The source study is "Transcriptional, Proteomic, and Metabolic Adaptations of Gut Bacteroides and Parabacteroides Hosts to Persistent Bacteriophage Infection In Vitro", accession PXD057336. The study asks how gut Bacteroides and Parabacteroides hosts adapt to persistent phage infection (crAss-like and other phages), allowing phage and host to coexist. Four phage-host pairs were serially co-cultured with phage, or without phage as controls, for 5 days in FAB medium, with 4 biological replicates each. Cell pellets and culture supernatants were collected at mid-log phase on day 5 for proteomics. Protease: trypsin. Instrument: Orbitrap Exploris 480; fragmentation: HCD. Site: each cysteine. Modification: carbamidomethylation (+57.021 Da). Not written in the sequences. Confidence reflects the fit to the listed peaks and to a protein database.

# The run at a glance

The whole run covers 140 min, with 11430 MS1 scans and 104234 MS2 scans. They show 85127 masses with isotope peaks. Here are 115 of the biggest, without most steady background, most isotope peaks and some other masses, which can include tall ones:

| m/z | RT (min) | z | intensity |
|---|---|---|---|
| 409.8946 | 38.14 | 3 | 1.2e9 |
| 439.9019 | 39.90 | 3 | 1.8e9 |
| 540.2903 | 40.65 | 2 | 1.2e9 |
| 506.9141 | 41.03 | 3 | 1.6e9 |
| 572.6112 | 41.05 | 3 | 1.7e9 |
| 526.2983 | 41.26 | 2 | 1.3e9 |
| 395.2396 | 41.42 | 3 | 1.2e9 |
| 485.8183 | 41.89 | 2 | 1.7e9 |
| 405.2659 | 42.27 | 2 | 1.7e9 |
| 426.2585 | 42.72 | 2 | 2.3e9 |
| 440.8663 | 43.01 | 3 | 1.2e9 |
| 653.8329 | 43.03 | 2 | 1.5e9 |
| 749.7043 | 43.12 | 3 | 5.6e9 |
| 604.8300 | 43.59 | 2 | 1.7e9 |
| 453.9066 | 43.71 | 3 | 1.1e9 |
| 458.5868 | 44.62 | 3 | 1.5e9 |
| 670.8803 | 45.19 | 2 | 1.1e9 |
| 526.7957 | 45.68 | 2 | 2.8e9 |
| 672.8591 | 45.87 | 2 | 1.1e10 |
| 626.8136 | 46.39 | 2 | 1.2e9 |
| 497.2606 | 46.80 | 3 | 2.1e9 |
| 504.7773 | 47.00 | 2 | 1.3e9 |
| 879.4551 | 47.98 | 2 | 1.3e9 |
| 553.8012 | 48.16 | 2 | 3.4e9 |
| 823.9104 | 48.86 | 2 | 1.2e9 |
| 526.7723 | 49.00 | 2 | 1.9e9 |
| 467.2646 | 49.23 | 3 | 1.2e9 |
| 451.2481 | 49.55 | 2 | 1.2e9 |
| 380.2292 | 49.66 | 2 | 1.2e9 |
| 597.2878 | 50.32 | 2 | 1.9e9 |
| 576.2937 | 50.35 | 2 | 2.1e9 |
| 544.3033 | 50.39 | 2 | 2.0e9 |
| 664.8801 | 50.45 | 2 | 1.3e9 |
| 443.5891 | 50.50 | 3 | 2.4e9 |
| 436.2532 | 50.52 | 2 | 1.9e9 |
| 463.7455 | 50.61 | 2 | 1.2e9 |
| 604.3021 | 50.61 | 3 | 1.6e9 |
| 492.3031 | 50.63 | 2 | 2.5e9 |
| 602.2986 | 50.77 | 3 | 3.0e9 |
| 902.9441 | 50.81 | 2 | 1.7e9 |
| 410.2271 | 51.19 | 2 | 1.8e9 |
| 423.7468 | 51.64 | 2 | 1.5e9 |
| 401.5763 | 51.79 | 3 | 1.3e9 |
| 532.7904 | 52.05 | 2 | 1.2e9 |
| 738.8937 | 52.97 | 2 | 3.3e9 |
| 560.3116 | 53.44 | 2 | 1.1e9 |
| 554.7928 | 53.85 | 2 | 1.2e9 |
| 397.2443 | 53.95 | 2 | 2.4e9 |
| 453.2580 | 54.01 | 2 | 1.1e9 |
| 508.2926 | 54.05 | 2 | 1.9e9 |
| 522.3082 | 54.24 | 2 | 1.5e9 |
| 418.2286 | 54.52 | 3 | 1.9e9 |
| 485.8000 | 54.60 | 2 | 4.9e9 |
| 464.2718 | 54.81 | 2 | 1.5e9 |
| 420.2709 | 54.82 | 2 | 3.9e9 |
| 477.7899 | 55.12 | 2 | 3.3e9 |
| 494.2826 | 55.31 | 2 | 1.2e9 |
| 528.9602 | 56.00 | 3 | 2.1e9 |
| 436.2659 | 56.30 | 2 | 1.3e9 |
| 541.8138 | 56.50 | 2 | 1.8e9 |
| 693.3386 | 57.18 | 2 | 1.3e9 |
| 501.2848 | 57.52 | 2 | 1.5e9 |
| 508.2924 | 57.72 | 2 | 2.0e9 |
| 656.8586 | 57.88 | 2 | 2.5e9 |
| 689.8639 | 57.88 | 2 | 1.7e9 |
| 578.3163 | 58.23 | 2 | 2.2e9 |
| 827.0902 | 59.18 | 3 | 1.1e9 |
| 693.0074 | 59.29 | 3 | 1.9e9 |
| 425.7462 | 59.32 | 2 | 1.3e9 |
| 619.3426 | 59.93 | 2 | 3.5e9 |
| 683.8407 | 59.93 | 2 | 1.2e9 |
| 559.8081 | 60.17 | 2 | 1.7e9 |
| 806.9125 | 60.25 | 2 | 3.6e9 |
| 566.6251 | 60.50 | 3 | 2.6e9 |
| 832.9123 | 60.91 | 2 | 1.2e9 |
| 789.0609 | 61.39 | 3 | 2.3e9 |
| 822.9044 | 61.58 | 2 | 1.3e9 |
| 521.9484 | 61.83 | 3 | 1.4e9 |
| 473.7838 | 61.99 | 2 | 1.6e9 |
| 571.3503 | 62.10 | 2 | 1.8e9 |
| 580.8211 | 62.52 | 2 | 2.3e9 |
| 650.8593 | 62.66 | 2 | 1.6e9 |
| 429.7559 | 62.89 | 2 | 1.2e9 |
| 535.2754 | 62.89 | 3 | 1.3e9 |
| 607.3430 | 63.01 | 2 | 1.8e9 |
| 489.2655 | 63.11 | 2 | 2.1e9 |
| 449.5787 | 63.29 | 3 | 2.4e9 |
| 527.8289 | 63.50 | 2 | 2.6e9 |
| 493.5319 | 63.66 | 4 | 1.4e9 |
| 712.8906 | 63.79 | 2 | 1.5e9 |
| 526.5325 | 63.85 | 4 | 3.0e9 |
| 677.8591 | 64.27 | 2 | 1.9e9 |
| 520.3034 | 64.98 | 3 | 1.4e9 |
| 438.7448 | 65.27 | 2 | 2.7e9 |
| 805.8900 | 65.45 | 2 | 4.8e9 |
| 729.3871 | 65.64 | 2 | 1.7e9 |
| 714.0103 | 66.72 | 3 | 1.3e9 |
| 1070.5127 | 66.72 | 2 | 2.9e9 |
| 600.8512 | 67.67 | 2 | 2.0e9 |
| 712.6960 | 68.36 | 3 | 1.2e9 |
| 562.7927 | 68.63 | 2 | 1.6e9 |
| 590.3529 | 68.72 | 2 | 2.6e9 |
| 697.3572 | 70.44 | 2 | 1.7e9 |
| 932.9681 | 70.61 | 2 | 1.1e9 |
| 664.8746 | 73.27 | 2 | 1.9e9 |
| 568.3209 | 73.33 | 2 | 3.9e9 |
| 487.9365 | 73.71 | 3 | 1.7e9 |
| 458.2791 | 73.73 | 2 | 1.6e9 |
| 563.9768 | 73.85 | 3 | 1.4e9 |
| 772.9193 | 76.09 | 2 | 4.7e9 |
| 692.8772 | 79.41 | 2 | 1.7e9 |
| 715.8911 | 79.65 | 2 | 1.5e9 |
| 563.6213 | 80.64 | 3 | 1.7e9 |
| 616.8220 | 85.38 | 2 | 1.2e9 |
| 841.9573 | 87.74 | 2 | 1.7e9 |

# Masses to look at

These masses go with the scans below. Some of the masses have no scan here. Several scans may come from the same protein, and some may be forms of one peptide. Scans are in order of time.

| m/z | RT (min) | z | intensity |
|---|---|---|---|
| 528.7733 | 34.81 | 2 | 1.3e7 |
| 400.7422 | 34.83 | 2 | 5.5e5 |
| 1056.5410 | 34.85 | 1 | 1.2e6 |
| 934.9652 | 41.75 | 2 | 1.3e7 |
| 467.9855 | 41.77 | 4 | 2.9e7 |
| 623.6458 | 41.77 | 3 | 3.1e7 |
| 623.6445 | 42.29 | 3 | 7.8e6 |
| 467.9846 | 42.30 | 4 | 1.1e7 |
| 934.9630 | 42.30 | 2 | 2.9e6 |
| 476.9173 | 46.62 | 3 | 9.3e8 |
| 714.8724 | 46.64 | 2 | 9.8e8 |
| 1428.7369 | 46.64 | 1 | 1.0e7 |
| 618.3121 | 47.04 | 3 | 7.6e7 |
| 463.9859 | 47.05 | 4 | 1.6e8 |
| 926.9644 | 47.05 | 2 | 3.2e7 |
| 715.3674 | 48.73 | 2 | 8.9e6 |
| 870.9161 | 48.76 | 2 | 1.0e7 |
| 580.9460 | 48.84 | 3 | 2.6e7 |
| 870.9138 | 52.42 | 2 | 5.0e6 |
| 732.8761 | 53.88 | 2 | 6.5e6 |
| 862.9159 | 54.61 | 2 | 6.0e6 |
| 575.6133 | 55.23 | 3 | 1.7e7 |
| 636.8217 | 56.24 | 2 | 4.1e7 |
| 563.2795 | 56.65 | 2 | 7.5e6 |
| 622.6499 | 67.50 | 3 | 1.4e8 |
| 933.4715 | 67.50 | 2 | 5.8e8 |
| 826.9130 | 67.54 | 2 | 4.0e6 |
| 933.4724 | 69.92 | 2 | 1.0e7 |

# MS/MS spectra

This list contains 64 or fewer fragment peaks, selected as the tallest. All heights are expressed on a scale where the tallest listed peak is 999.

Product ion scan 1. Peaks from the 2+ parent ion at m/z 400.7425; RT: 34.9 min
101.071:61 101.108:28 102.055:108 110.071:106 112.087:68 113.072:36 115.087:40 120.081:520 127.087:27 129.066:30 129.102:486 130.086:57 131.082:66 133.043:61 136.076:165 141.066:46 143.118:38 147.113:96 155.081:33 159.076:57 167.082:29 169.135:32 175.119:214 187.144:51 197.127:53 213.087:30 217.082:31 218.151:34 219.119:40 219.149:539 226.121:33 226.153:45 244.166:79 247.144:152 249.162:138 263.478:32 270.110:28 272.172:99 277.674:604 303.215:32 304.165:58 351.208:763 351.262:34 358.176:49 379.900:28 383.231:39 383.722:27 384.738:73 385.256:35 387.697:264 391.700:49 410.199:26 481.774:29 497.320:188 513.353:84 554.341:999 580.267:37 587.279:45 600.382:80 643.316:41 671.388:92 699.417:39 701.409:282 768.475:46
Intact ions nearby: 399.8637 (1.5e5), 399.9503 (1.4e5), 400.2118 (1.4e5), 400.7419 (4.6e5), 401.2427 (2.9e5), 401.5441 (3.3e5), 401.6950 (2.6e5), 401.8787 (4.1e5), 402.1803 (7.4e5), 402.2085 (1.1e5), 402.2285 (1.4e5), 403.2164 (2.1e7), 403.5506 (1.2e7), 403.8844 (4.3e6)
Likeliest peptide: VFGPKPR (very strong)
Source protein: Large ribosomal subunit protein uL4 (rplD, Q8A477, Bacteroides thetaiotaomicron)
Ion assignments: y1 = 175.12; y2 = 272.17; y4 = 497.32; y4++ = 249.16; y5 = 554.34; y5++ = 277.67; y6 = 701.41; y6++ = 351.21; b2 = 247.14; b3 = 304.17; a2 = 219.15; GP-CO internal = 127.09; GP internal = 155.08; PK internal = 226.15; K immonium = 101.11; R-NH3 immonium = 112.09; F immonium = 120.08

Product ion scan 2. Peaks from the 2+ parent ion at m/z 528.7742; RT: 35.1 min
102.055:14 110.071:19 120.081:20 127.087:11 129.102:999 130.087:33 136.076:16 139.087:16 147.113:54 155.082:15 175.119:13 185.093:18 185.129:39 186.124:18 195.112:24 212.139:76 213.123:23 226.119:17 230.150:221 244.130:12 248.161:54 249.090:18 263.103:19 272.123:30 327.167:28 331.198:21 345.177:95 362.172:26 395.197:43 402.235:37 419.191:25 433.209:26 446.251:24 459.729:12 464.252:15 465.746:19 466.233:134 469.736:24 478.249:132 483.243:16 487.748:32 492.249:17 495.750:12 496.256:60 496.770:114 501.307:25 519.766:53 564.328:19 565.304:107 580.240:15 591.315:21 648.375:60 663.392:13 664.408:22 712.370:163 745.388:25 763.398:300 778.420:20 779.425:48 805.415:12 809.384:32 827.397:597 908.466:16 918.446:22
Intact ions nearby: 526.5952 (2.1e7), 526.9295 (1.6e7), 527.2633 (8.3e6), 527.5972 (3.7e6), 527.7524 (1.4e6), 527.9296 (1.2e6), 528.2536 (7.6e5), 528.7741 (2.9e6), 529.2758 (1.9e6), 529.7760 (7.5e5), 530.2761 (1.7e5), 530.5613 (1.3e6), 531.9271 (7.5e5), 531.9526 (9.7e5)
Likeliest peptide: TKDFVAM(ox)TK (very strong)
Source protein: Large ribosomal subunit protein uL4 (rplD, Q8A477, Bacteroides thetaiotaomicron)
Ion assignments: y1 = 147.11; y2 = 248.16; y3 = 395.20; y4 = 466.23; y5 = 565.30; y6 = 712.37; y7 = 827.40; y8++ = 478.25; b2 = 230.15; b3 = 345.18; b4 = 492.25; b5 = 591.32; b7 = 809.38; y1-H2O = 129.10; y1-NH3 = 130.09; y3-CH4SO = 331.20; y4-CH4SO = 402.24; y6-CH4SO = 648.38; y7-CH4SO = 763.40; y8-CH4SO++ = 446.25; y8-NH3++ = 469.74; b2-H2O = 212.14; b2-NH3 = 213.12; b3-H2O = 327.17; b7-CH4SO = 745.39; a4 = 464.25; p-H2O++ = 519.77; KD internal = 244.13; M(ox)T internal = 249.09; DF internal = 263.10; DFV internal = 362.17; DFVA internal = 433.21; F immonium = 120.08

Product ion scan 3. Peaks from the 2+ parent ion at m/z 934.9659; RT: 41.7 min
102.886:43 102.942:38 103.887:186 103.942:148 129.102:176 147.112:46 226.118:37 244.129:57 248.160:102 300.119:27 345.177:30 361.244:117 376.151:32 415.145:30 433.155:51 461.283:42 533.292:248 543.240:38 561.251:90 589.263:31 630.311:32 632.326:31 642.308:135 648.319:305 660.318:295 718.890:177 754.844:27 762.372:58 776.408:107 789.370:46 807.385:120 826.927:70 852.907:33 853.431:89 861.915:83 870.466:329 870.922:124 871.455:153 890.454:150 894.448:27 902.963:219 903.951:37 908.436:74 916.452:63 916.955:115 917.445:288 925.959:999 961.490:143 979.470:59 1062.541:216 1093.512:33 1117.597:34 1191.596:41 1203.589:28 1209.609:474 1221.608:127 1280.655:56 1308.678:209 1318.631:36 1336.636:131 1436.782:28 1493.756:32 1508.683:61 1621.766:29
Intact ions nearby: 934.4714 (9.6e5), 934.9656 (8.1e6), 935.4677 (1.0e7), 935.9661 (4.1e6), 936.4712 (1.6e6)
Likeliest peptide: M(ox)EVNVYNIKGEDTGRK (strong)
Source protein: Large ribosomal subunit protein uL4 (rplD, Q8A477, Bacteroides thetaiotaomicron)
Ion assignments: y1 = 147.11; y4 = 461.28; y7 = 762.37; y8 = 890.45; y10 = 1117.60; y11 = 1280.66; y13 = 1493.76; b3 = 376.15; b5 = 589.26; b8 = 979.47; b15++ = 861.92; y1-H2O = 129.10; y11-NH3++ = 632.33; b15-H2O++ = 852.91; p-CH4SO++ = 902.96; p-H2O++ = 925.96

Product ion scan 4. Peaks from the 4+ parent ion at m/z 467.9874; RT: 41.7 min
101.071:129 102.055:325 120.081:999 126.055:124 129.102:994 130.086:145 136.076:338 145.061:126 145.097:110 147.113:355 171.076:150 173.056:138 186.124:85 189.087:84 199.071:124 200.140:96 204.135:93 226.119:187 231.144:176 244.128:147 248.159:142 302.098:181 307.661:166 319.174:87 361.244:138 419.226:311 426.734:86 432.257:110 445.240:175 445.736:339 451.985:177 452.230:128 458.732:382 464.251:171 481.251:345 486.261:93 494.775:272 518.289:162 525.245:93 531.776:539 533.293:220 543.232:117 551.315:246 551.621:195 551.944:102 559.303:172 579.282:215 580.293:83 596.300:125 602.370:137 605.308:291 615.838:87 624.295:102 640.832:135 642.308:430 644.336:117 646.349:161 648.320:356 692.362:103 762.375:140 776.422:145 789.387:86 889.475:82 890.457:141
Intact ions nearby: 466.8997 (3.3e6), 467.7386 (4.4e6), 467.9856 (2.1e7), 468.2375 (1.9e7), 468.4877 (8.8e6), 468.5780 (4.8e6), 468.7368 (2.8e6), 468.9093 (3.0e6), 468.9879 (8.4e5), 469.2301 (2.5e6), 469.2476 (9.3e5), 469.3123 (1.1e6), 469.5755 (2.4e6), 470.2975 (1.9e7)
Likeliest peptide: ESTDKVFTANKNGDLTK as its M+1 isotope (strong)
Source protein: Transcription termination factor Rho (rho, A0AAQ0RRM6, Bacteroides intestinalis)
Ion assignments: y1 = 147.11; y2 = 248.16; y3 = 361.24; y5 = 533.29; y8 = 889.48; y8++ = 445.24; y1-H2O = 129.10; y1-NH3 = 130.09; y11-NH3++ = 596.30; b2-H2O = 199.07; b6-H2O = 642.31; b7-H2O = 789.39; a1 = 102.06; a2 = 189.09; VFTA internal = 419.23; F immonium = 120.08

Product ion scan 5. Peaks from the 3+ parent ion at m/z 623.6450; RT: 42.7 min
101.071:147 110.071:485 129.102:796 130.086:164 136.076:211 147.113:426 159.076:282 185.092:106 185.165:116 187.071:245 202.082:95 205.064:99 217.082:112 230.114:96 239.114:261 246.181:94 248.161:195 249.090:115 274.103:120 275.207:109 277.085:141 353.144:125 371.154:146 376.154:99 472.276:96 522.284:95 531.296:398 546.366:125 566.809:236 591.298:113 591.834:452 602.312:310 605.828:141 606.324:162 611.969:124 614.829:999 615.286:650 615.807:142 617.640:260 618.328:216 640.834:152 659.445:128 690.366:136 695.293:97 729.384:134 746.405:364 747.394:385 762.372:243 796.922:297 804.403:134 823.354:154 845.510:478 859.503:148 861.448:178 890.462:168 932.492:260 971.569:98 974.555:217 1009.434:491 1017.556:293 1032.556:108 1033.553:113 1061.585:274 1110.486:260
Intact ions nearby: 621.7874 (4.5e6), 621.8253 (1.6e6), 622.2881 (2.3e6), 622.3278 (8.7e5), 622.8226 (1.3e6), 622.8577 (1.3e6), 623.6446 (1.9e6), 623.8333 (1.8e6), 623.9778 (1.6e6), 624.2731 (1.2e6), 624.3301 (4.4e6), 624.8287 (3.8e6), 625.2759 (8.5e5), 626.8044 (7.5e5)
Same neutral mass as scan 3, at another charge. Recurring here: scan 3's b3, y1, y7 and y8.
Likeliest peptide: M(ox)EVNVYNIKGEDTGRK (very strong)
Source protein: Large ribosomal subunit protein uL4 (rplD, Q8A477, Bacteroides thetaiotaomicron)
Ion assignments: y1 = 147.11; y7 = 762.37; y8 = 890.46; y11++ = 640.83; y12++ = 690.37; y13++ = 747.39; y14++ = 796.92; y15++ = 861.45; b2 = 277.09; b3 = 376.15; y1-H2O = 129.10; y1-NH3 = 130.09; a2 = 249.09; p-CH4SO+++ = 602.31; p-H2O+++ = 617.64; Y immonium = 136.08
Likely co-fragmented peptide: DASEGEIASLKK (2+, m/z 624.33): b2 = 187.07; b3 = 274.10; y2 = 275.21; y6 = 659.45; y8 = 845.51; y9 = 974.56; y10 = 1061.59

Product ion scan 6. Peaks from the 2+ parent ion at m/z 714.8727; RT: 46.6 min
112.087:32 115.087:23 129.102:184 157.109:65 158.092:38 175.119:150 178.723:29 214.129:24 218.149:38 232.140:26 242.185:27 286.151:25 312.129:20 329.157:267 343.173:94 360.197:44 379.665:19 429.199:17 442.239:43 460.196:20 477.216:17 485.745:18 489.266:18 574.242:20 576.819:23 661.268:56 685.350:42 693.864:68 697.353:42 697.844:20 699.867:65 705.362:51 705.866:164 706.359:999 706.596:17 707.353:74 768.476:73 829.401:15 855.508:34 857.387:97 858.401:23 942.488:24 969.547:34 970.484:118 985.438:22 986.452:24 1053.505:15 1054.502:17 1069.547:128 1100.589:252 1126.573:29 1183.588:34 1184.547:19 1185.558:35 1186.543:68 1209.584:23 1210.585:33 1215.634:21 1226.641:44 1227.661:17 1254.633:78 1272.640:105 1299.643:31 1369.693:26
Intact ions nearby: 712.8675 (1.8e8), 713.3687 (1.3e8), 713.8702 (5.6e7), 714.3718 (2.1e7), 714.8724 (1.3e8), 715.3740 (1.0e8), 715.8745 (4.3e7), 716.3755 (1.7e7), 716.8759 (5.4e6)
Likeliest peptide: RGDMNSPVLVGGAR (very strong)
Source protein: Large ribosomal subunit protein uL4 (rplD, Q8A477, Bacteroides thetaiotaomicron)
Ion assignments: y1 = 175.12; y4 = 360.20; y8 = 768.48; y9 = 855.51; y10 = 969.55; y11 = 1100.59; y12 = 1215.63; y13 = 1272.64; b2 = 214.13; b3 = 329.16; b4 = 460.20; b5 = 574.24; b6 = 661.27; b7++ = 379.67; b8 = 857.39; b8++ = 429.20; b9 = 970.48; b9++ = 485.75; b10 = 1069.55; b11 = 1126.57; b12 = 1183.59; b13 = 1254.63; y1-H2O = 157.11; y1-NH3 = 158.09; y3-NH3 = 286.15; y4-NH3 = 343.17; y5-NH3 = 442.24; b3-NH3 = 312.13; a8 = 829.40; a9 = 942.49; p-H2O++ = 705.87; p-NH3++ = 706.36; R-NH3 immonium = 112.09

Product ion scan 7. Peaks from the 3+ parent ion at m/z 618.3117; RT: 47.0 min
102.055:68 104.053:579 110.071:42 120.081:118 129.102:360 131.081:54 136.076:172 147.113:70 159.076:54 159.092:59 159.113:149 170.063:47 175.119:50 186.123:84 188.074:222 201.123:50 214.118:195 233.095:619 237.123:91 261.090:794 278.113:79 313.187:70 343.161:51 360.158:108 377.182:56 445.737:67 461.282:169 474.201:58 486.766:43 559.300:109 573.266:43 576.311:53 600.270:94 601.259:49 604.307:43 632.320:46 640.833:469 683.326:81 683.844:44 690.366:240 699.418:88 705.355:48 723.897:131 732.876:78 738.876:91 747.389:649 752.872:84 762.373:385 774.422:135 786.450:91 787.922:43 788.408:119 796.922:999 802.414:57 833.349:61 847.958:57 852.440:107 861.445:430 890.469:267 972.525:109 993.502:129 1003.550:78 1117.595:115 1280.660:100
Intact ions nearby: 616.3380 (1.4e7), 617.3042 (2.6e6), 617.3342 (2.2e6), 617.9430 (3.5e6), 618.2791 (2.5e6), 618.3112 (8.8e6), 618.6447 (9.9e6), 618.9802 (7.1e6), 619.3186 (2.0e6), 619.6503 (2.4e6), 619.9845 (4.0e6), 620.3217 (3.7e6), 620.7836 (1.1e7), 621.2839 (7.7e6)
Relative to scan 5, this peptide measures about 16.00 Da lighter. Recurring here: scan 5's y1, y7, y8, y11++, y12++, y13++, y14++ and y15++. Shifted by that mass: that scan's b2 to 261.09, b3 to 360.16.
Likeliest peptide: MEVNVYNIKGEDTGRK (very strong)
Source protein: Large ribosomal subunit protein uL4 (rplD, Q8A477, Bacteroides thetaiotaomicron)
Ion assignments: y1 = 147.11; y4 = 461.28; y5 = 576.31; y6 = 705.36; y7 = 762.37; y8 = 890.47; y8++ = 445.74; y9 = 1003.55; y10 = 1117.60; y10++ = 559.30; y11 = 1280.66; y11++ = 640.83; y12++ = 690.37; y13++ = 747.39; y14++ = 796.92; y15++ = 861.45; b2 = 261.09; b3 = 360.16; b4 = 474.20; b5 = 573.27; y1-H2O = 129.10; y11-NH3++ = 632.32; y13-NH3++ = 738.88; y14-H2O++ = 787.92; y14-NH3++ = 788.41; y15-H2O++ = 852.44; b7-NH3 = 833.35; a2 = 233.10; TG-CO internal = 131.08; TG internal = 159.08; KG internal = 186.12; VN internal = 214.12; YN internal = 278.11; VNV internal = 313.19; EVN internal = 343.16; NVY internal = 377.18; E immonium = 102.06; M immonium = 104.05; Y immonium = 136.08

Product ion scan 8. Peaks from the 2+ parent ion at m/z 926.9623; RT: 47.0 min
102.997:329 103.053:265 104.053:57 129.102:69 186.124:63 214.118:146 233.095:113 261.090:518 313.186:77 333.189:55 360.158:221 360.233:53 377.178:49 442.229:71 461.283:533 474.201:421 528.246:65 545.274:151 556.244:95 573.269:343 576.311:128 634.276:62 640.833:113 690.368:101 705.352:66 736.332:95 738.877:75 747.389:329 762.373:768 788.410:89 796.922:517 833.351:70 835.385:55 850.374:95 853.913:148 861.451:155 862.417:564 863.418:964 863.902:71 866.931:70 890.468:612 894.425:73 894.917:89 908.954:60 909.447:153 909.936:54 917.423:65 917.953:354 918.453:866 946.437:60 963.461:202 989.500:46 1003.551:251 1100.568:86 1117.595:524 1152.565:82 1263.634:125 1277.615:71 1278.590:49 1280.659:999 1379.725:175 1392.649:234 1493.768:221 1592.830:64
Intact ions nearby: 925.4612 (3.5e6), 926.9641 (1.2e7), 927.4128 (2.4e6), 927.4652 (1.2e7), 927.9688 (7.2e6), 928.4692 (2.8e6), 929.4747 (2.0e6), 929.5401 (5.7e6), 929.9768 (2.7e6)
Same neutral mass as scan 7, in a different charge state and at about the same time. Shared peaks include scan 7's y9, y10, y11, y11++, y12++, y13++, y14++ and y15++.
Likeliest peptide: MEVNVYNIKGEDTGRK (very strong)
Source protein: Large ribosomal subunit protein uL4 (rplD, Q8A477, Bacteroides thetaiotaomicron)
Ion assignments: y3 = 360.23; y4 = 461.28; y5 = 576.31; y6 = 705.35; y7 = 762.37; y8 = 890.47; y9 = 1003.55; y10 = 1117.60; y11 = 1280.66; y11++ = 640.83; y12 = 1379.73; y12++ = 690.37; y13 = 1493.77; y13++ = 747.39; y14 = 1592.83; y14++ = 796.92; y15++ = 861.45; b2 = 261.09; b3 = 360.16; b4 = 474.20; b5 = 573.27; b6 = 736.33; b7 = 850.37; b8 = 963.46; b11 = 1277.62; b12 = 1392.65; b15++ = 853.91; y1-H2O = 129.10; y10-NH3 = 1100.57; y11-NH3 = 1263.63; y13-NH3++ = 738.88; y14-NH3++ = 788.41; b5-NH3 = 556.24; b7-NH3 = 833.35; b8-NH3 = 946.44; a2 = 233.10; a5 = 545.27; p-H2O++ = 917.95; p-NH3++ = 918.45; KG internal = 186.12; VN internal = 214.12; VNV internal = 313.19; EVNV internal = 442.23; M immonium = 104.05

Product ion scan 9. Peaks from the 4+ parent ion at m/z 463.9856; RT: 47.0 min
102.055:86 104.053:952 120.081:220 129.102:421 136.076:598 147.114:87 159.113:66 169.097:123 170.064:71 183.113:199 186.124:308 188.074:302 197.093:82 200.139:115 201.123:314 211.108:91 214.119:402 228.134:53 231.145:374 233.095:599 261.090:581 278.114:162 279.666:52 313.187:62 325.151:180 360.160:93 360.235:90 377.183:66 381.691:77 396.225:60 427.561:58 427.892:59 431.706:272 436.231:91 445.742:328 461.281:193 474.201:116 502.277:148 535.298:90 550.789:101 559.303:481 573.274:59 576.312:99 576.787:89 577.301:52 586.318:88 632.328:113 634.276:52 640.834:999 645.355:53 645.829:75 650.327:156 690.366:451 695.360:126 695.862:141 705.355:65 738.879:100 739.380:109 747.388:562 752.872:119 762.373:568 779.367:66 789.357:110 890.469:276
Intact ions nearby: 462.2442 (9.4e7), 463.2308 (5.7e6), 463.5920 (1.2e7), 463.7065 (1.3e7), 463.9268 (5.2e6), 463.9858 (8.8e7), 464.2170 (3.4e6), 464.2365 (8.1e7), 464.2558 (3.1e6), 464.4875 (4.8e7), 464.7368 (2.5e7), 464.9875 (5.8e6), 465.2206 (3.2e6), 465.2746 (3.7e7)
The same neutral mass as scan 7, at another charge and at about the same time. The peaks in common include that scan's y6, y7, y8, y8++, y10++, y11++, y12++ and y13++.
Likeliest peptide: MEVNVYNIKGEDTGRK (very strong)
Source protein: Large ribosomal subunit protein uL4 (rplD, Q8A477, Bacteroides thetaiotaomicron)
Ion assignments: y1 = 147.11; y3 = 360.24; y4 = 461.28; y4++ = 231.15; y5 = 576.31; y6 = 705.36; y7 = 762.37; y7++ = 381.69; y8 = 890.47; y8++ = 445.74; y9++ = 502.28; y10++ = 559.30; y11++ = 640.83; y11+++ = 427.56; y12++ = 690.37; y13++ = 747.39; b2 = 261.09; b3 = 360.16; b4 = 474.20; b5 = 573.27; y1-H2O = 129.10; y10-NH3++ = 550.79; y11-NH3++ = 632.33; y13-NH3++ = 738.88; a2 = 233.10; KG internal = 186.12; NI-CO internal = 200.14; VN internal = 214.12; NI internal = 228.13; YN internal = 278.11; VNV internal = 313.19; NVY internal = 377.18; E immonium = 102.06; M immonium = 104.05; Y immonium = 136.08; y11+++ 13C = 427.89; y13-NH3++ 13C = 739.38
Likely co-fragmented peptide: M(ox)EDVNFR (2+, m/z 463.71): y3 = 436.23; y4 = 535.30; y5 = 650.33; y6 = 779.37

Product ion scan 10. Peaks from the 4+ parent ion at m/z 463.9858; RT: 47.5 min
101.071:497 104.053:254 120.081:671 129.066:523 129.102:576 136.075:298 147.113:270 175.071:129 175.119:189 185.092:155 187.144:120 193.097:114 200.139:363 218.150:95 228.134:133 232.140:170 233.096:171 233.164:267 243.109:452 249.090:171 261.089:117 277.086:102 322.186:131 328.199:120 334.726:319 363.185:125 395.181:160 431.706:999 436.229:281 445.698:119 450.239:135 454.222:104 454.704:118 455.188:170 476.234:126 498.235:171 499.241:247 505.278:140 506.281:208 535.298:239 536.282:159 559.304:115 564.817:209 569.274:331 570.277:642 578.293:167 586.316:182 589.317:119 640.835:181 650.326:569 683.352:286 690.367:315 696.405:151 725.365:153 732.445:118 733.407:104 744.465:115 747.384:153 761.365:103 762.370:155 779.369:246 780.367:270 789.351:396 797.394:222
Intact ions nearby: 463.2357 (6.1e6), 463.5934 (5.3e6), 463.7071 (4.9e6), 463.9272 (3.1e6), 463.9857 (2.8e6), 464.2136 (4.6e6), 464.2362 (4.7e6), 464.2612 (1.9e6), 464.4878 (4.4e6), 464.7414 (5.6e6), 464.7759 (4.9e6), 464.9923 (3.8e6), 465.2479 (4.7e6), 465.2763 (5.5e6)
The same precursor as scan 9. Recurring here: that scan's b2, y1, y7, y10++, y11++, y12++ and y13++.
Likeliest peptide: MEVNVYNIKGEDTGRK (strong)
Source protein: Large ribosomal subunit protein uL4 (rplD, Q8A477, Bacteroides thetaiotaomicron)
Ion assignments: y1 = 147.11; y7 = 762.37; y10++ = 559.30; y11++ = 640.84; y12++ = 690.37; y13++ = 747.38; b2 = 261.09; y1-H2O = 129.10; a2 = 233.10; M immonium = 104.05; Y immonium = 136.08
Likely co-fragmented peptide: M(ox)EDVNFR (2+, m/z 463.71): y1 = 175.12; b2 = 277.09; y2 = 322.19; y3 = 436.23; y4 = 535.30; y5 = 650.33; y6 = 779.37

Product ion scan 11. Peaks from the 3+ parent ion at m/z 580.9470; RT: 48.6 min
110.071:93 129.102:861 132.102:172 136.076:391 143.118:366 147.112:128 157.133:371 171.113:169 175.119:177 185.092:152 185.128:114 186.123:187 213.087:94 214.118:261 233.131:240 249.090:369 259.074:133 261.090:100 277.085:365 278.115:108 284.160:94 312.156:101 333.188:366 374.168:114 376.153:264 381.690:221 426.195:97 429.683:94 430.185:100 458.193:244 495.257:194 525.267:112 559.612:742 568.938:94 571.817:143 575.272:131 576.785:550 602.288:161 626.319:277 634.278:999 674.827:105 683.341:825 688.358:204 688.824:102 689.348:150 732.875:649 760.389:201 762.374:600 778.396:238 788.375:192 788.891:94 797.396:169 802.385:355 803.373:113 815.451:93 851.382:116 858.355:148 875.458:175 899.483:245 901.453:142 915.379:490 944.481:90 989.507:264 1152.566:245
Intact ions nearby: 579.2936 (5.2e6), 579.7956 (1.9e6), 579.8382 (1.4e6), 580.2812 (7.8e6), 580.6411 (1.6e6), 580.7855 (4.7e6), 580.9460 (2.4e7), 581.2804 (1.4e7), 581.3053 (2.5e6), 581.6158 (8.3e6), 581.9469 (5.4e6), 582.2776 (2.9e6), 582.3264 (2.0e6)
Against scan 5, the neutral mass is about 128.09 Da lighter. The peaks in common include that scan's b2 and b3. Moved by the same mass, divided by the ion's charge: that scan's y7 to 634.28 (y6 here), y8 to 762.37 (y7 here), y11++ to 576.79 (y10++ here), y12++ to 626.32 (y11++ here), y13++ to 683.34 (y12++ here).
Likeliest peptide: M(ox)EVNVYNIKGEDTGR (very strong)
Source protein: Large ribosomal subunit protein uL4 (rplD, Q8A477, Bacteroides thetaiotaomicron)
Ion assignments: y1 = 175.12; y3 = 333.19; y6 = 634.28; y7 = 762.37; y7++ = 381.69; y8 = 875.46; y9 = 989.51; y9++ = 495.26; y10 = 1152.57; y10++ = 576.79; y11++ = 626.32; y12++ = 683.34; y13++ = 732.88; y14++ = 797.40; b2 = 277.09; b3 = 376.15; y12-NH3++ = 674.83; b2-CH4SO = 213.09; b2-H2O = 259.07; b3-CH4SO = 312.16; b4-CH4SO = 426.20; b5-CH4SO = 525.27; a2 = 249.09; p-CH4SO+++ = 559.61; p-NH3+++ = 575.27; KG internal = 186.12; VN internal = 214.12; YN internal = 278.12; Y immonium = 136.08

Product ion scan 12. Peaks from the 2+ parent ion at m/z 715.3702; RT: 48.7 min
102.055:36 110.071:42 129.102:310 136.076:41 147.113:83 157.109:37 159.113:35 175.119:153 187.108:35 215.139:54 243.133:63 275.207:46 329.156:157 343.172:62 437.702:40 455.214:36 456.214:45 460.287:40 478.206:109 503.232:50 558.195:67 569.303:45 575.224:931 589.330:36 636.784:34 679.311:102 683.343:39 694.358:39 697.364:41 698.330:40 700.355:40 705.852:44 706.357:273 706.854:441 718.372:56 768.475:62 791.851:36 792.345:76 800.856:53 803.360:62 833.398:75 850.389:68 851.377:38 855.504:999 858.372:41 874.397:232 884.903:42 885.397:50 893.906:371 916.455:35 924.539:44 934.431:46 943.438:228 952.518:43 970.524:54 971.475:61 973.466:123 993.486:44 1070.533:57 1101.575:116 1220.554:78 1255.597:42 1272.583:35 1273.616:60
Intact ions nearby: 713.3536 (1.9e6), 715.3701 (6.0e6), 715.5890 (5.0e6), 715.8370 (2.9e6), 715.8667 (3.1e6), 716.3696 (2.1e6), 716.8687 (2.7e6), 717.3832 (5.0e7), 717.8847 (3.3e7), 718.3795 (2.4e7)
Against scan 6, the neutral mass is about 0.99 Da heavier. Recurring here: scan 6's b3, y1, y8 and y9. Shifted by that mass: scan 6's b5 to 575.22, b8 to 858.37, b9 to 971.48, b10 to 1070.53, y10 to 970.52.
Likeliest peptide: RGDMN(deam)SPVLVGGAR (strong)
Source protein: Large ribosomal subunit protein uL4 (rplD, Q8A477, Bacteroides thetaiotaomicron)
Ion assignments: y1 = 175.12; y8 = 768.48; y9 = 855.50; y10 = 970.52; y11 = 1101.58; y13 = 1273.62; b3 = 329.16; b5 = 575.22; b8 = 858.37; b9 = 971.48; b10 = 1070.53; b13 = 1255.60; y1-H2O = 157.11; y4-NH3 = 343.17; y10-H2O = 952.52; b5-NH3 = 558.20; p-H2O++ = 706.36; p-NH3++ = 706.85

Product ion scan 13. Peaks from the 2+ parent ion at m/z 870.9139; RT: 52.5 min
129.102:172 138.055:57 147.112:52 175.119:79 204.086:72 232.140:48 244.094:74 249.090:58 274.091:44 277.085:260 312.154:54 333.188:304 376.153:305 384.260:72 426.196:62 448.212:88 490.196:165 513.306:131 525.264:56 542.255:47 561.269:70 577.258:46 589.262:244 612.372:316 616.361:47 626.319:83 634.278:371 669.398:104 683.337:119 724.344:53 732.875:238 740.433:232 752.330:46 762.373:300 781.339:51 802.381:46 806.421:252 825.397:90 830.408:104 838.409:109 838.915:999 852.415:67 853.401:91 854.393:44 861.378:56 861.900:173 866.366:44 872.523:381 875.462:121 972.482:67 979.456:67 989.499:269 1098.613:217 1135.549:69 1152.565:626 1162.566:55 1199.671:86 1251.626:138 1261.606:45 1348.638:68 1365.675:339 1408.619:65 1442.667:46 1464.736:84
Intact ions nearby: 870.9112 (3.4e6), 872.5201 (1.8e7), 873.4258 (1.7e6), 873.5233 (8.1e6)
The same neutral mass as scan 11, in a different charge state, but 4 min later. Recurring here: that scan's y6, y7, y8, y9, y10, y11++, y12++ and y13++.
Likeliest peptide: M(ox)EVNVYNIKGEDTGR (very strong)
Source protein: Large ribosomal subunit protein uL4 (rplD, Q8A477, Bacteroides thetaiotaomicron)
Ion assignments: y1 = 175.12; y2 = 232.14; y3 = 333.19; y4 = 448.21; y5 = 577.26; y6 = 634.28; y7 = 762.37; y8 = 875.46; y9 = 989.50; y10 = 1152.57; y11 = 1251.63; y11++ = 626.32; y12 = 1365.68; y12++ = 683.34; y13 = 1464.74; y13++ = 732.88; b2 = 277.09; b3 = 376.15; b4 = 490.20; b5 = 589.26; b6 = 752.33; b7 = 866.37; b8 = 979.46; y9-NH3 = 972.48; y10-NH3 = 1135.55; y12-NH3 = 1348.64; b3-CH4SO = 312.15; b4-CH4SO = 426.20; b5-CH4SO = 525.26; a2 = 249.09; a5 = 561.27; p-CH4SO++ = 838.92; p-H2O++ = 861.90

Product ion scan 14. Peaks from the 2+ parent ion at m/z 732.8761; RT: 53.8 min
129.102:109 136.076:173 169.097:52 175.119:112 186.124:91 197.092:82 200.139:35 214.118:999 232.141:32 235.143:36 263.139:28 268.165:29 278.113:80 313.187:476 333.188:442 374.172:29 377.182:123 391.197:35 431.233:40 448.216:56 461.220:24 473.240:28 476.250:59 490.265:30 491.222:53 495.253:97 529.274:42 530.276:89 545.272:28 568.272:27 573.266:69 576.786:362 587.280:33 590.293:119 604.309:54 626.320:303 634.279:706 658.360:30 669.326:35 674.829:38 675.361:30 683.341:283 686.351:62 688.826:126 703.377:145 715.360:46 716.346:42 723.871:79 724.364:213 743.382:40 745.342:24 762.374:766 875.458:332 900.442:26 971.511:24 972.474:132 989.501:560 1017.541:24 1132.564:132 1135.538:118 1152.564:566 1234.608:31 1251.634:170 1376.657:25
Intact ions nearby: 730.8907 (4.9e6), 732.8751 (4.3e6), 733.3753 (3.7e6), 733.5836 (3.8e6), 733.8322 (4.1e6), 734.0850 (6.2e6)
Compared with scan 13, the neutral mass is about 276.08 Da lighter. Shared peaks include that scan's y6, y7, y8, y9, y10, y11, y11++ and y12++. Shifted by that mass: that scan's b4 to 214.12 (b2 here), b5 to 313.19 (b3 here), b6 to 476.25 (b4 here), b7 to 590.29 (b5 here), b8 to 703.38 (b6 here).
Likeliest peptide: VNVYNIKGEDTGR (very strong)
Source protein: Large ribosomal subunit protein uL4 (rplD, Q8A477, Bacteroides thetaiotaomicron)
Ion assignments: y1 = 175.12; y2 = 232.14; y3 = 333.19; y4 = 448.22; y6 = 634.28; y7 = 762.37; y8 = 875.46; y9 = 989.50; y9++ = 495.25; y10 = 1152.56; y10++ = 576.79; y11 = 1251.63; y11++ = 626.32; y12++ = 683.34; b2 = 214.12; b3 = 313.19; b4 = 476.25; b5 = 590.29; b6 = 703.38; b9 = 1017.54; b10 = 1132.56; y7-NH3 = 745.34; y9-NH3 = 972.47; y10-NH3 = 1135.54; y10-NH3++ = 568.27; y11-NH3 = 1234.61; y12-NH3++ = 674.83; b2-NH3 = 197.09; b5-NH3 = 573.27; b6-NH3 = 686.35; a2 = 186.12; p-H2O++ = 723.87; p-NH3++ = 724.36; VY-CO internal = 235.14; VY internal = 263.14; YN internal = 278.11; NVY internal = 377.18; YNI internal = 391.20; VYNI internal = 490.27; NVYN internal = 491.22; Y immonium = 136.08

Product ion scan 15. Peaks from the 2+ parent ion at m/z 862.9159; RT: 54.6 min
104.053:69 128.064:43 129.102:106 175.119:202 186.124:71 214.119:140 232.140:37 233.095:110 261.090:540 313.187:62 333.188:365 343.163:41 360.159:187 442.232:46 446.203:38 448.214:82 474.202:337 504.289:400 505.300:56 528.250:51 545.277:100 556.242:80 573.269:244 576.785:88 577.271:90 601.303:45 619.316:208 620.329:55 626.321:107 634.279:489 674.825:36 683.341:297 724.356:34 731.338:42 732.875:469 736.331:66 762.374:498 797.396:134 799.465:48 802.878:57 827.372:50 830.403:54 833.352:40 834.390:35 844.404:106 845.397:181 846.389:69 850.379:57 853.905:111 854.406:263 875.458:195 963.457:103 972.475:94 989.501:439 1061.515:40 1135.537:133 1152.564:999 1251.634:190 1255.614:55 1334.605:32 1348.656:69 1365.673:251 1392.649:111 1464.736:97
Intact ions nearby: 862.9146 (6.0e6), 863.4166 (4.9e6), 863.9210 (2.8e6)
Relative to scan 13, this peptide measures about 16.00 Da lighter. Shared peaks include scan 13's y9, y10, y11, y11++, y12, y12++, y13 and y13++. Moved by the same mass: scan 13's b2 to 261.09, b3 to 360.16, b4 to 474.20, b5 to 573.27, b6 to 736.33.
Likeliest peptide: MEVNVYNIKGEDTGR (very strong)
Source protein: Large ribosomal subunit protein uL4 (rplD, Q8A477, Bacteroides thetaiotaomicron)
Ion assignments: y1 = 175.12; y2 = 232.14; y3 = 333.19; y4 = 448.21; y6 = 634.28; y7 = 762.37; y8 = 875.46; y9 = 989.50; y10 = 1152.56; y10++ = 576.79; y11 = 1251.63; y11++ = 626.32; y12 = 1365.67; y12++ = 683.34; y13 = 1464.74; y13++ = 732.88; y14++ = 797.40; b2 = 261.09; b3 = 360.16; b4 = 474.20; b5 = 573.27; b6 = 736.33; b7 = 850.38; b8 = 963.46; b12 = 1392.65; y9-NH3 = 972.48; y10-NH3 = 1135.54; y12-NH3 = 1348.66; y12-NH3++ = 674.83; y13-NH3++ = 724.36; b5-NH3 = 556.24; b7-NH3 = 833.35; a2 = 233.10; a4 = 446.20; a5 = 545.28; p-H2O++ = 853.91; p-NH3++ = 854.41; KG internal = 186.12; VN internal = 214.12; VNV internal = 313.19; EVN internal = 343.16; EVNV internal = 442.23; M immonium = 104.05

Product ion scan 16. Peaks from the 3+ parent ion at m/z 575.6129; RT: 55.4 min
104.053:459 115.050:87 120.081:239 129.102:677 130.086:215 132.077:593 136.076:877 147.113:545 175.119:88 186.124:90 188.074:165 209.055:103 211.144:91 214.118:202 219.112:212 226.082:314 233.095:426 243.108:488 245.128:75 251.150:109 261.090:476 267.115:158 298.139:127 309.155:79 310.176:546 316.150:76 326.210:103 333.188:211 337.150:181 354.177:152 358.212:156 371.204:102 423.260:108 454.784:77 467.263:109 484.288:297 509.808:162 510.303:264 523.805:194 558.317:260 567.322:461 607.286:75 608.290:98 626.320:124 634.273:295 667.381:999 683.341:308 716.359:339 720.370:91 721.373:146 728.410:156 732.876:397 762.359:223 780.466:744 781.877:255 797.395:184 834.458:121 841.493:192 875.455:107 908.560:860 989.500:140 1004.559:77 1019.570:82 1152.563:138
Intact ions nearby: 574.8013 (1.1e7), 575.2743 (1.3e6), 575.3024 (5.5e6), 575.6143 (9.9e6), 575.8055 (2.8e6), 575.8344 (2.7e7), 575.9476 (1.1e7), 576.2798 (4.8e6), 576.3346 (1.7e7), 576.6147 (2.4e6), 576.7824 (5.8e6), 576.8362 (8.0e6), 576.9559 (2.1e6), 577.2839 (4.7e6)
The same neutral mass as scan 15, in a different charge state. Shared peaks include that scan's y6, y8, y9, y10, y11++, y12++, y13++ and y14++.
Likeliest peptide: MEVNVYNIKGEDTGR (very strong)
Source protein: Large ribosomal subunit protein uL4 (rplD, Q8A477, Bacteroides thetaiotaomicron)
Ion assignments: y1 = 175.12; y3 = 333.19; y6 = 634.27; y8 = 875.46; y9 = 989.50; y10 = 1152.56; y11++ = 626.32; y12++ = 683.34; y13++ = 732.88; y14++ = 797.40; b2 = 261.09; a2 = 233.10; M immonium = 104.05; Y immonium = 136.08
Likely co-fragmented peptide: NQKLPFIYK (2+, m/z 575.83): y1 = 147.11; b2 = 243.11; y2 = 310.18; b3 = 371.20; y3 = 423.26; b4 = 484.29; y5 = 667.38; b6 = 728.41; y6 = 780.47; b7 = 841.49; y7 = 908.56; b8 = 1004.56

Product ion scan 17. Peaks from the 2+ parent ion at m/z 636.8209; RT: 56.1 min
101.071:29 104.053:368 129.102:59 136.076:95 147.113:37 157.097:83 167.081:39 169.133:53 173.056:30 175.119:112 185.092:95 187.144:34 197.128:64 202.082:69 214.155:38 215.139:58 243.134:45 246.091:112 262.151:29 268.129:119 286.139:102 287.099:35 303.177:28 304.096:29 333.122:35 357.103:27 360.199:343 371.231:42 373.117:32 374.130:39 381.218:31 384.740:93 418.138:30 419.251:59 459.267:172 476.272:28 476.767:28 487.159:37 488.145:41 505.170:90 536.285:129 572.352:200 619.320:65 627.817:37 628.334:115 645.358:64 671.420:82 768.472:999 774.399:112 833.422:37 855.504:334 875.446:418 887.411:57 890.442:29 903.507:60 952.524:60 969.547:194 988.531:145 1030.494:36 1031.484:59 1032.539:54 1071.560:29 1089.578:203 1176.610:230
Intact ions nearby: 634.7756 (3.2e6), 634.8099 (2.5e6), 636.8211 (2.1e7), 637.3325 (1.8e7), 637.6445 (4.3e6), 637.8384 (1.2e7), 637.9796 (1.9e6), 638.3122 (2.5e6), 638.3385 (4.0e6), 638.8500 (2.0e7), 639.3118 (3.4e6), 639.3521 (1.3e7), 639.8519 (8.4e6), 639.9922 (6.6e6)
Compared with scan 6, the neutral mass is about 156.10 Da lighter. Recurring here: scan 6's y1, y4, y8, y9 and y10. Shifted by that mass: that scan's b3 to 173.06 (b2 here), b4 to 304.10 (b3 here), b5 to 418.14 (b4 here), b6 to 505.17 (b5 here).
Likeliest peptide: GDMNSPVLVGGAR (very strong)
Source protein: Large ribosomal subunit protein uL4 (rplD, Q8A477, Bacteroides thetaiotaomicron)
Ion assignments: y1 = 175.12; y3 = 303.18; y4 = 360.20; y5 = 459.27; y6 = 572.35; y7 = 671.42; y8 = 768.47; y8++ = 384.74; y9 = 855.50; y10 = 969.55; b2 = 173.06; b3 = 304.10; b4 = 418.14; b5 = 505.17; y9-H2O++ = 419.25; y10-NH3 = 952.52; y10-H2O++ = 476.27; y10-NH3++ = 476.77; b5-H2O = 487.16; b5-NH3 = 488.15; p-H2O++ = 627.82; VG-CO internal = 129.10; VG internal = 157.10; SP-H2O internal = 167.08; PV-CO internal = 169.13; SP internal = 185.09; PV internal = 197.13; NS internal = 202.08; MN internal = 246.09; MNS internal = 333.12; M immonium = 104.05

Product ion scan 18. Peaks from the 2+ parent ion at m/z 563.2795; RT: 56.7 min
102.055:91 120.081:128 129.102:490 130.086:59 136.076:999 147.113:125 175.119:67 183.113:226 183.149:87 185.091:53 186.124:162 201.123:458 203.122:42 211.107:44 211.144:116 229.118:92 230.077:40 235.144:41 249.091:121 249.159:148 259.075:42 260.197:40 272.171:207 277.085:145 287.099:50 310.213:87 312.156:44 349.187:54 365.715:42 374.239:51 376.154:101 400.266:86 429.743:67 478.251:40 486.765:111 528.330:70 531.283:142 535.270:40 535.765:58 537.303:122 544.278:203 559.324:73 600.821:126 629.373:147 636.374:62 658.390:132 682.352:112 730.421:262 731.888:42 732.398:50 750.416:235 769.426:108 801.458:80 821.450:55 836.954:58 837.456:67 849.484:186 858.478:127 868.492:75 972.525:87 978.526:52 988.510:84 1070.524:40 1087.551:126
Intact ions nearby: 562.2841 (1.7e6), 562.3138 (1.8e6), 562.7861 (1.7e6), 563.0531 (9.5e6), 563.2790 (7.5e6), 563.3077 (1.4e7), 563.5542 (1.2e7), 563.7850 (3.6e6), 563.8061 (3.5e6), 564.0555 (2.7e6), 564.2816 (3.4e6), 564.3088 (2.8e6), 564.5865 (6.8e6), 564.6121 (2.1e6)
Compared with scan 13, this peptide measures about 615.27 Da lighter. The peaks in common include scan 13's b2 and b3. Shifted by that mass: that scan's y8 to 260.20 (y2 here), y9 to 374.24 (y3 here), y10 to 537.30 (y4 here), y12 to 750.42 (y6 here), y13 to 849.48 (y7 here).
Likeliest peptide: M(ox)EVNVYNIK (strong)
Source protein: Large ribosomal subunit protein uL4 (rplD, Q8A477, Bacteroides thetaiotaomicron)
Ion assignments: y1 = 147.11; y2 = 260.20; y3 = 374.24; y4 = 537.30; y5 = 636.37; y6 = 750.42; y7 = 849.48; y8 = 978.53; b2 = 277.09; b3 = 376.15; y1-H2O = 129.10; y1-NH3 = 130.09; b2-H2O = 259.08; b3-CH4SO = 312.16; a2 = 249.09; p-CH4SO++ = 531.28; E immonium = 102.06; Y immonium = 136.08

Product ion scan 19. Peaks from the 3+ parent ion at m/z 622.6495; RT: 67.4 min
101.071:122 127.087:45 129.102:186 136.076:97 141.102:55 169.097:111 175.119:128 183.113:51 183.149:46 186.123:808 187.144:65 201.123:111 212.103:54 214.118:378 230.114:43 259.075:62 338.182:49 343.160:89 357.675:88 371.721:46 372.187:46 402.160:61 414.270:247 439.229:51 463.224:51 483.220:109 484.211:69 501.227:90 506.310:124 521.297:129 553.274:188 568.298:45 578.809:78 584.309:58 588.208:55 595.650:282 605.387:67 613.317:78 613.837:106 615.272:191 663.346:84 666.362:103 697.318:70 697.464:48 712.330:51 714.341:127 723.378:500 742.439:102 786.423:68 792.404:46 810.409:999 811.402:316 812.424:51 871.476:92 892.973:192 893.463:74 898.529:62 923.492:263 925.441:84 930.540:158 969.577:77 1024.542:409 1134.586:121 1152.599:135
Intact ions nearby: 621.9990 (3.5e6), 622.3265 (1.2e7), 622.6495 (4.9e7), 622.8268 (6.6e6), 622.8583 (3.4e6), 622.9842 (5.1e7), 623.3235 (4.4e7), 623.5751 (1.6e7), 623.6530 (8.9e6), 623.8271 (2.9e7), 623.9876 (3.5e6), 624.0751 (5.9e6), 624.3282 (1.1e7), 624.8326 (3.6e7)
Likeliest peptide: NVESANVQTLSGLNTYR (weak); alternatively NVESANVQTISGLNTYR (weak)
Source protein: a variant or close relative of Large ribosomal subunit protein uL4 (rplD, Q8A477, Bacteroides thetaiotaomicron)
Ion assignments (best match): y1 = 175.12; y2 = 338.18; y3 = 439.23; y4 = 553.27; y5 = 666.36; y6 = 723.38; y7 = 810.41; y8 = 923.49; y9 = 1024.54; y10 = 1152.60; b2 = 214.12; b3 = 343.16; b5 = 501.23; b6 = 615.27; b7 = 714.34; y7-H2O = 792.40; y10-H2O = 1134.59; b5-H2O = 483.22; b7-NH3 = 697.32; b9-H2O = 925.44; a2 = 186.12; LS-H2O internal = 183.11; LS internal = 201.12; QT-H2O internal = 212.10; QT internal = 230.11; SANV internal = 372.19; ESAN internal = 402.16; Q immonium = 101.07; Y immonium = 136.08
Likely co-fragmented peptide: EM(ox)ASNGLIPGIK (2+, m/z 623.33): y4 = 414.27; y7 = 697.46; y9 = 898.53; y10 = 969.58

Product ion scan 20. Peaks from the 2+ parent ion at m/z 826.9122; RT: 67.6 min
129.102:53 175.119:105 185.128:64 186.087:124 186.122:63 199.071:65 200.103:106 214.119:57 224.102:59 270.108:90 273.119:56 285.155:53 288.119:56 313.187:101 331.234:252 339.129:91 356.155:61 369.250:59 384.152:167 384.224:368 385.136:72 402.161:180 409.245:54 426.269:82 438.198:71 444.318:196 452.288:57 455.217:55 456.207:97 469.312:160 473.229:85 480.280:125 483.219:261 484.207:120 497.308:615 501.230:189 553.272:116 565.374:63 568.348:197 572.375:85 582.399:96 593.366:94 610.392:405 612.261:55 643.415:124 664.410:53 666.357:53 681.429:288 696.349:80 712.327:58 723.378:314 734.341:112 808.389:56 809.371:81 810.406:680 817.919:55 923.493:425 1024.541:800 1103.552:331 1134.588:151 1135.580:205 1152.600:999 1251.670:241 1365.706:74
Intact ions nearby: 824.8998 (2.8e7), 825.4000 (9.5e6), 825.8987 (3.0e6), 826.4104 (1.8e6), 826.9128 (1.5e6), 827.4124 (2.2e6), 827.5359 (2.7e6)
Likeliest peptide: ESANVQTLSGLNTYR (weak); alternatively ESANVQTISGLNTYR (weak)
Source protein: a variant or close relative of Large ribosomal subunit protein uL4 (rplD, Q8A477, Bacteroides thetaiotaomicron)
Ion assignments (best match): y1 = 175.12; y4 = 553.27; y5 = 666.36; y6 = 723.38; y7 = 810.41; y8 = 923.49; y9 = 1024.54; y10 = 1152.60; y11 = 1251.67; y12 = 1365.71; b3 = 288.12; b4 = 402.16; b5 = 501.23; y10-H2O = 1134.59; y10-NH3 = 1135.58; b2-H2O = 199.07; b3-H2O = 270.11; b4-H2O = 384.15; b4-NH3 = 385.14; b5-H2O = 483.22; b5-NH3 = 484.21; b6-NH3 = 612.26; b7-H2O = 712.33; AN internal = 186.09; NV-CO internal = 186.12; NV internal = 214.12; SAN internal = 273.12; ANV internal = 285.16

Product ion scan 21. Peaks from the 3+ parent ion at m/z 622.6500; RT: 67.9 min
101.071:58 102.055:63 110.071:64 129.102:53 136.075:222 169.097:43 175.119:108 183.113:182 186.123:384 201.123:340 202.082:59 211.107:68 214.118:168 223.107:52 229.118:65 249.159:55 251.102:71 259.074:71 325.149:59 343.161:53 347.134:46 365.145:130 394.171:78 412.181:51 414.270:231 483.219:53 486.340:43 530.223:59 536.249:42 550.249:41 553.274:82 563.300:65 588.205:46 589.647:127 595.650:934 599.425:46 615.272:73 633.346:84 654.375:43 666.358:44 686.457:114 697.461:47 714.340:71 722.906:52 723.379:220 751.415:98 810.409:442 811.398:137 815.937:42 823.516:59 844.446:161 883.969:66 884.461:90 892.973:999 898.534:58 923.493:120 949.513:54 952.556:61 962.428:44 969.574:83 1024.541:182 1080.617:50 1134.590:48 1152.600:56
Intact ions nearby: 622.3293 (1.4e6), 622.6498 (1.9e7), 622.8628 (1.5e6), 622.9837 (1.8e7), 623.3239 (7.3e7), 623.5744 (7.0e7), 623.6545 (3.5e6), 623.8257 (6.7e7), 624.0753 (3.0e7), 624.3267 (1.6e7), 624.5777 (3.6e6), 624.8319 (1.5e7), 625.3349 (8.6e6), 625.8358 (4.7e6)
Likeliest peptide: NVESANVQTLSGLNTYR (weak); alternatively NVESANVQTISGLNTYR (weak)
Source protein: a variant or close relative of Large ribosomal subunit protein uL4 (rplD, Q8A477, Bacteroides thetaiotaomicron)
Ion assignments (best match): y1 = 175.12; y4 = 553.27; y5 = 666.36; y6 = 723.38; y7 = 810.41; y8 = 923.49; y9 = 1024.54; y10 = 1152.60; b2 = 214.12; b3 = 343.16; b6 = 615.27; b7 = 714.34; y4-NH3 = 536.25; y10-H2O = 1134.59; b3-H2O = 325.15; b4-H2O = 412.18; b5-H2O = 483.22; a2 = 186.12; Q immonium = 101.07; E immonium = 102.06; Y immonium = 136.08
Likely co-fragmented peptide: EVNSYIPGEGHNLQEHSIVLVR (4+, m/z 623.32): b2 = 229.12; y4 = 486.34; y5 = 599.43; y6 = 686.46; y7 = 823.52; y8 = 952.56; y9 = 1080.62

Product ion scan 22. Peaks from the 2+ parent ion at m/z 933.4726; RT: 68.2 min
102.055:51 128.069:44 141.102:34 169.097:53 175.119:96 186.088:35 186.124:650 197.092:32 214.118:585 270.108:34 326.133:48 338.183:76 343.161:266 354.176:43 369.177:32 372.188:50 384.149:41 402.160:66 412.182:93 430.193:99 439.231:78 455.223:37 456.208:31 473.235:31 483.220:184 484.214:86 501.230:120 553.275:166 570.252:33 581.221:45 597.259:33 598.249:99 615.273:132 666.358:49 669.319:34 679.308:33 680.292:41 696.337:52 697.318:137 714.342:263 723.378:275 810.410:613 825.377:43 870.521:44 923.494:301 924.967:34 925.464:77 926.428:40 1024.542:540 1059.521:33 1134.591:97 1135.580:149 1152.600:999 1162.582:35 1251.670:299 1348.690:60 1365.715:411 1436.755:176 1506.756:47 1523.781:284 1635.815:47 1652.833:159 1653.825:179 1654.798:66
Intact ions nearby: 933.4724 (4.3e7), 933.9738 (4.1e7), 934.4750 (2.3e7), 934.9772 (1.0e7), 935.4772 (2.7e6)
Likeliest peptide: NVESANVQTLSGLNTYR (weak); alternatively NVESANVQTISGLNTYR (weak)
Source protein: a variant or close relative of Large ribosomal subunit protein uL4 (rplD, Q8A477, Bacteroides thetaiotaomicron)
Ion assignments (best match): y1 = 175.12; y2 = 338.18; y3 = 439.23; y4 = 553.28; y5 = 666.36; y6 = 723.38; y7 = 810.41; y8 = 923.49; y9 = 1024.54; y10 = 1152.60; y11 = 1251.67; y12 = 1365.72; y13 = 1436.76; y14 = 1523.78; y15 = 1652.83; b2 = 214.12; b3 = 343.16; b4 = 430.19; b5 = 501.23; b6 = 615.27; b7 = 714.34; y10-H2O = 1134.59; y10-NH3 = 1135.58; y12-NH3 = 1348.69; y14-NH3 = 1506.76; b2-NH3 = 197.09; b3-NH3 = 326.13; b4-H2O = 412.18; b5-H2O = 483.22; b6-H2O = 597.26; b6-NH3 = 598.25; b7-H2O = 696.34; b7-NH3 = 697.32; b8-NH3 = 825.38; b9-NH3 = 926.43; a2 = 186.12; a5 = 473.24; p-NH3++ = 924.97; AN internal = 186.09; SANV internal = 372.19; ESAN internal = 402.16; E immonium = 102.06; y15 13C = 1653.83

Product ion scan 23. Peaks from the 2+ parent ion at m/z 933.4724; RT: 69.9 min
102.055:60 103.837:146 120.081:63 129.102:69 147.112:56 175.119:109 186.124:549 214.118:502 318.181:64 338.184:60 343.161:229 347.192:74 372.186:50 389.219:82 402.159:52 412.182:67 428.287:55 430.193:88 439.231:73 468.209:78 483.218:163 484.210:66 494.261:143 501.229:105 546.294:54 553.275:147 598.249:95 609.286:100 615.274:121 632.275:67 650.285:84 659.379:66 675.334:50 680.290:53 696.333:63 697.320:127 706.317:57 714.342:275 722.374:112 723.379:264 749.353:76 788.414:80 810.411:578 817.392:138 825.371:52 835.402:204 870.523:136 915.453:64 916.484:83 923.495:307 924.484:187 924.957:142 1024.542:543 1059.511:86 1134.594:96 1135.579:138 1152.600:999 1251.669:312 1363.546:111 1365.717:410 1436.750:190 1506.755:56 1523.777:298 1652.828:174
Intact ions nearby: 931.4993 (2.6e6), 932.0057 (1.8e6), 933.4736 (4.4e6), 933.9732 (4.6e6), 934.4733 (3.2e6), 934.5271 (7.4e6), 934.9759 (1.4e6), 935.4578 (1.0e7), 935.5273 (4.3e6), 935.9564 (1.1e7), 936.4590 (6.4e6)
Likeliest peptide: NVESANVQTLSGLNTYR (weak); alternatively NVESANVQTISGLNTYR (weak)
Source protein: a variant or close relative of Large ribosomal subunit protein uL4 (rplD, Q8A477, Bacteroides thetaiotaomicron)
Ion assignments (best match): y1 = 175.12; y2 = 338.18; y3 = 439.23; y4 = 553.28; y6 = 723.38; y7 = 810.41; y8 = 923.50; y9 = 1024.54; y10 = 1152.60; y11 = 1251.67; y12 = 1365.72; y13 = 1436.75; y14 = 1523.78; y15 = 1652.83; b2 = 214.12; b3 = 343.16; b4 = 430.19; b5 = 501.23; b6 = 615.27; b7 = 714.34; y10-H2O = 1134.59; y10-NH3 = 1135.58; y14-NH3 = 1506.76; b4-H2O = 412.18; b5-H2O = 483.22; b6-NH3 = 598.25; b7-H2O = 696.33; b7-NH3 = 697.32; b8-NH3 = 825.37; a2 = 186.12; p-NH3++ = 924.96; SANV internal = 372.19; ESAN internal = 402.16; E immonium = 102.06

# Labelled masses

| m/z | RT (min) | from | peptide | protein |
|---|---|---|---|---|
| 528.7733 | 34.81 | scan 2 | TKDFVAM(ox)TK | rplD |
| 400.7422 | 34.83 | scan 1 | VFGPKPR | rplD |
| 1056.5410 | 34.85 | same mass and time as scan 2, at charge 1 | TKDFVAM(ox)TK | rplD |
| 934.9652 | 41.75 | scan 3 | M(ox)EVNVYNIKGEDTGRK | rplD |
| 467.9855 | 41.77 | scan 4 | ESTDKVFTANKNGDLTK as its M+1 isotope | rho |
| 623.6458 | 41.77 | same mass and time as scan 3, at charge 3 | M(ox)EVNVYNIKGEDTGRK | rplD |
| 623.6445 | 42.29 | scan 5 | M(ox)EVNVYNIKGEDTGRK | rplD |
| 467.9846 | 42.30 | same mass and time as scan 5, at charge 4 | M(ox)EVNVYNIKGEDTGRK | rplD |
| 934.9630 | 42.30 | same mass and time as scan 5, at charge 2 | M(ox)EVNVYNIKGEDTGRK | rplD |
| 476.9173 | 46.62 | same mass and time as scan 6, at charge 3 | RGDMNSPVLVGGAR | rplD |
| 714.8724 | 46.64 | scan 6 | RGDMNSPVLVGGAR | rplD |
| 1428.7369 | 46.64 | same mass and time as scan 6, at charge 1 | RGDMNSPVLVGGAR | rplD |
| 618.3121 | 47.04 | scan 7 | MEVNVYNIKGEDTGRK | rplD |
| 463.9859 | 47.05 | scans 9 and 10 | MEVNVYNIKGEDTGRK | rplD |
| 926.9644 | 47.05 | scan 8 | MEVNVYNIKGEDTGRK | rplD |
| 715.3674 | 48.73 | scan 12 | RGDMN(deam)SPVLVGGAR | rplD |
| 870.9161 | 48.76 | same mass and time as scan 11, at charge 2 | M(ox)EVNVYNIKGEDTGR | rplD |
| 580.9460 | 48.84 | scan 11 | M(ox)EVNVYNIKGEDTGR | rplD |
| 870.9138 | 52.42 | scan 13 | M(ox)EVNVYNIKGEDTGR | rplD |
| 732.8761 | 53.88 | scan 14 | VNVYNIKGEDTGR | rplD |
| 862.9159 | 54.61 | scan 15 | MEVNVYNIKGEDTGR | rplD |
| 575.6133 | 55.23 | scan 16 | MEVNVYNIKGEDTGR | rplD |
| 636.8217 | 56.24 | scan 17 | GDMNSPVLVGGAR | rplD |
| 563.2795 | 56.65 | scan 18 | M(ox)EVNVYNIK | rplD |
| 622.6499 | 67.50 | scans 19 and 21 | NVESANVQTLSGLNTYR (I or L uncertain) | a variant or close relative of rplD |
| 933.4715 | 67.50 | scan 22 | NVESANVQTLSGLNTYR (I or L uncertain) | a variant or close relative of rplD |
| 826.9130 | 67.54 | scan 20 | ESANVQTLSGLNTYR (I or L uncertain) | a variant or close relative of rplD |
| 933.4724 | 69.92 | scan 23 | NVESANVQTLSGLNTYR (I or L uncertain) | a variant or close relative of rplD |

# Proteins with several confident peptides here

- Scans 1, 2, 3, 5, 6, 7, 8, 9, 10, 11, 12, 13, 14, 15, 16, 17, 18, 19, 20, 21, 22 and 23: 10 peptides of Large ribosomal subunit protein uL4 (rplD, Q8A477, Bacteroides thetaiotaomicron) or of its close relatives.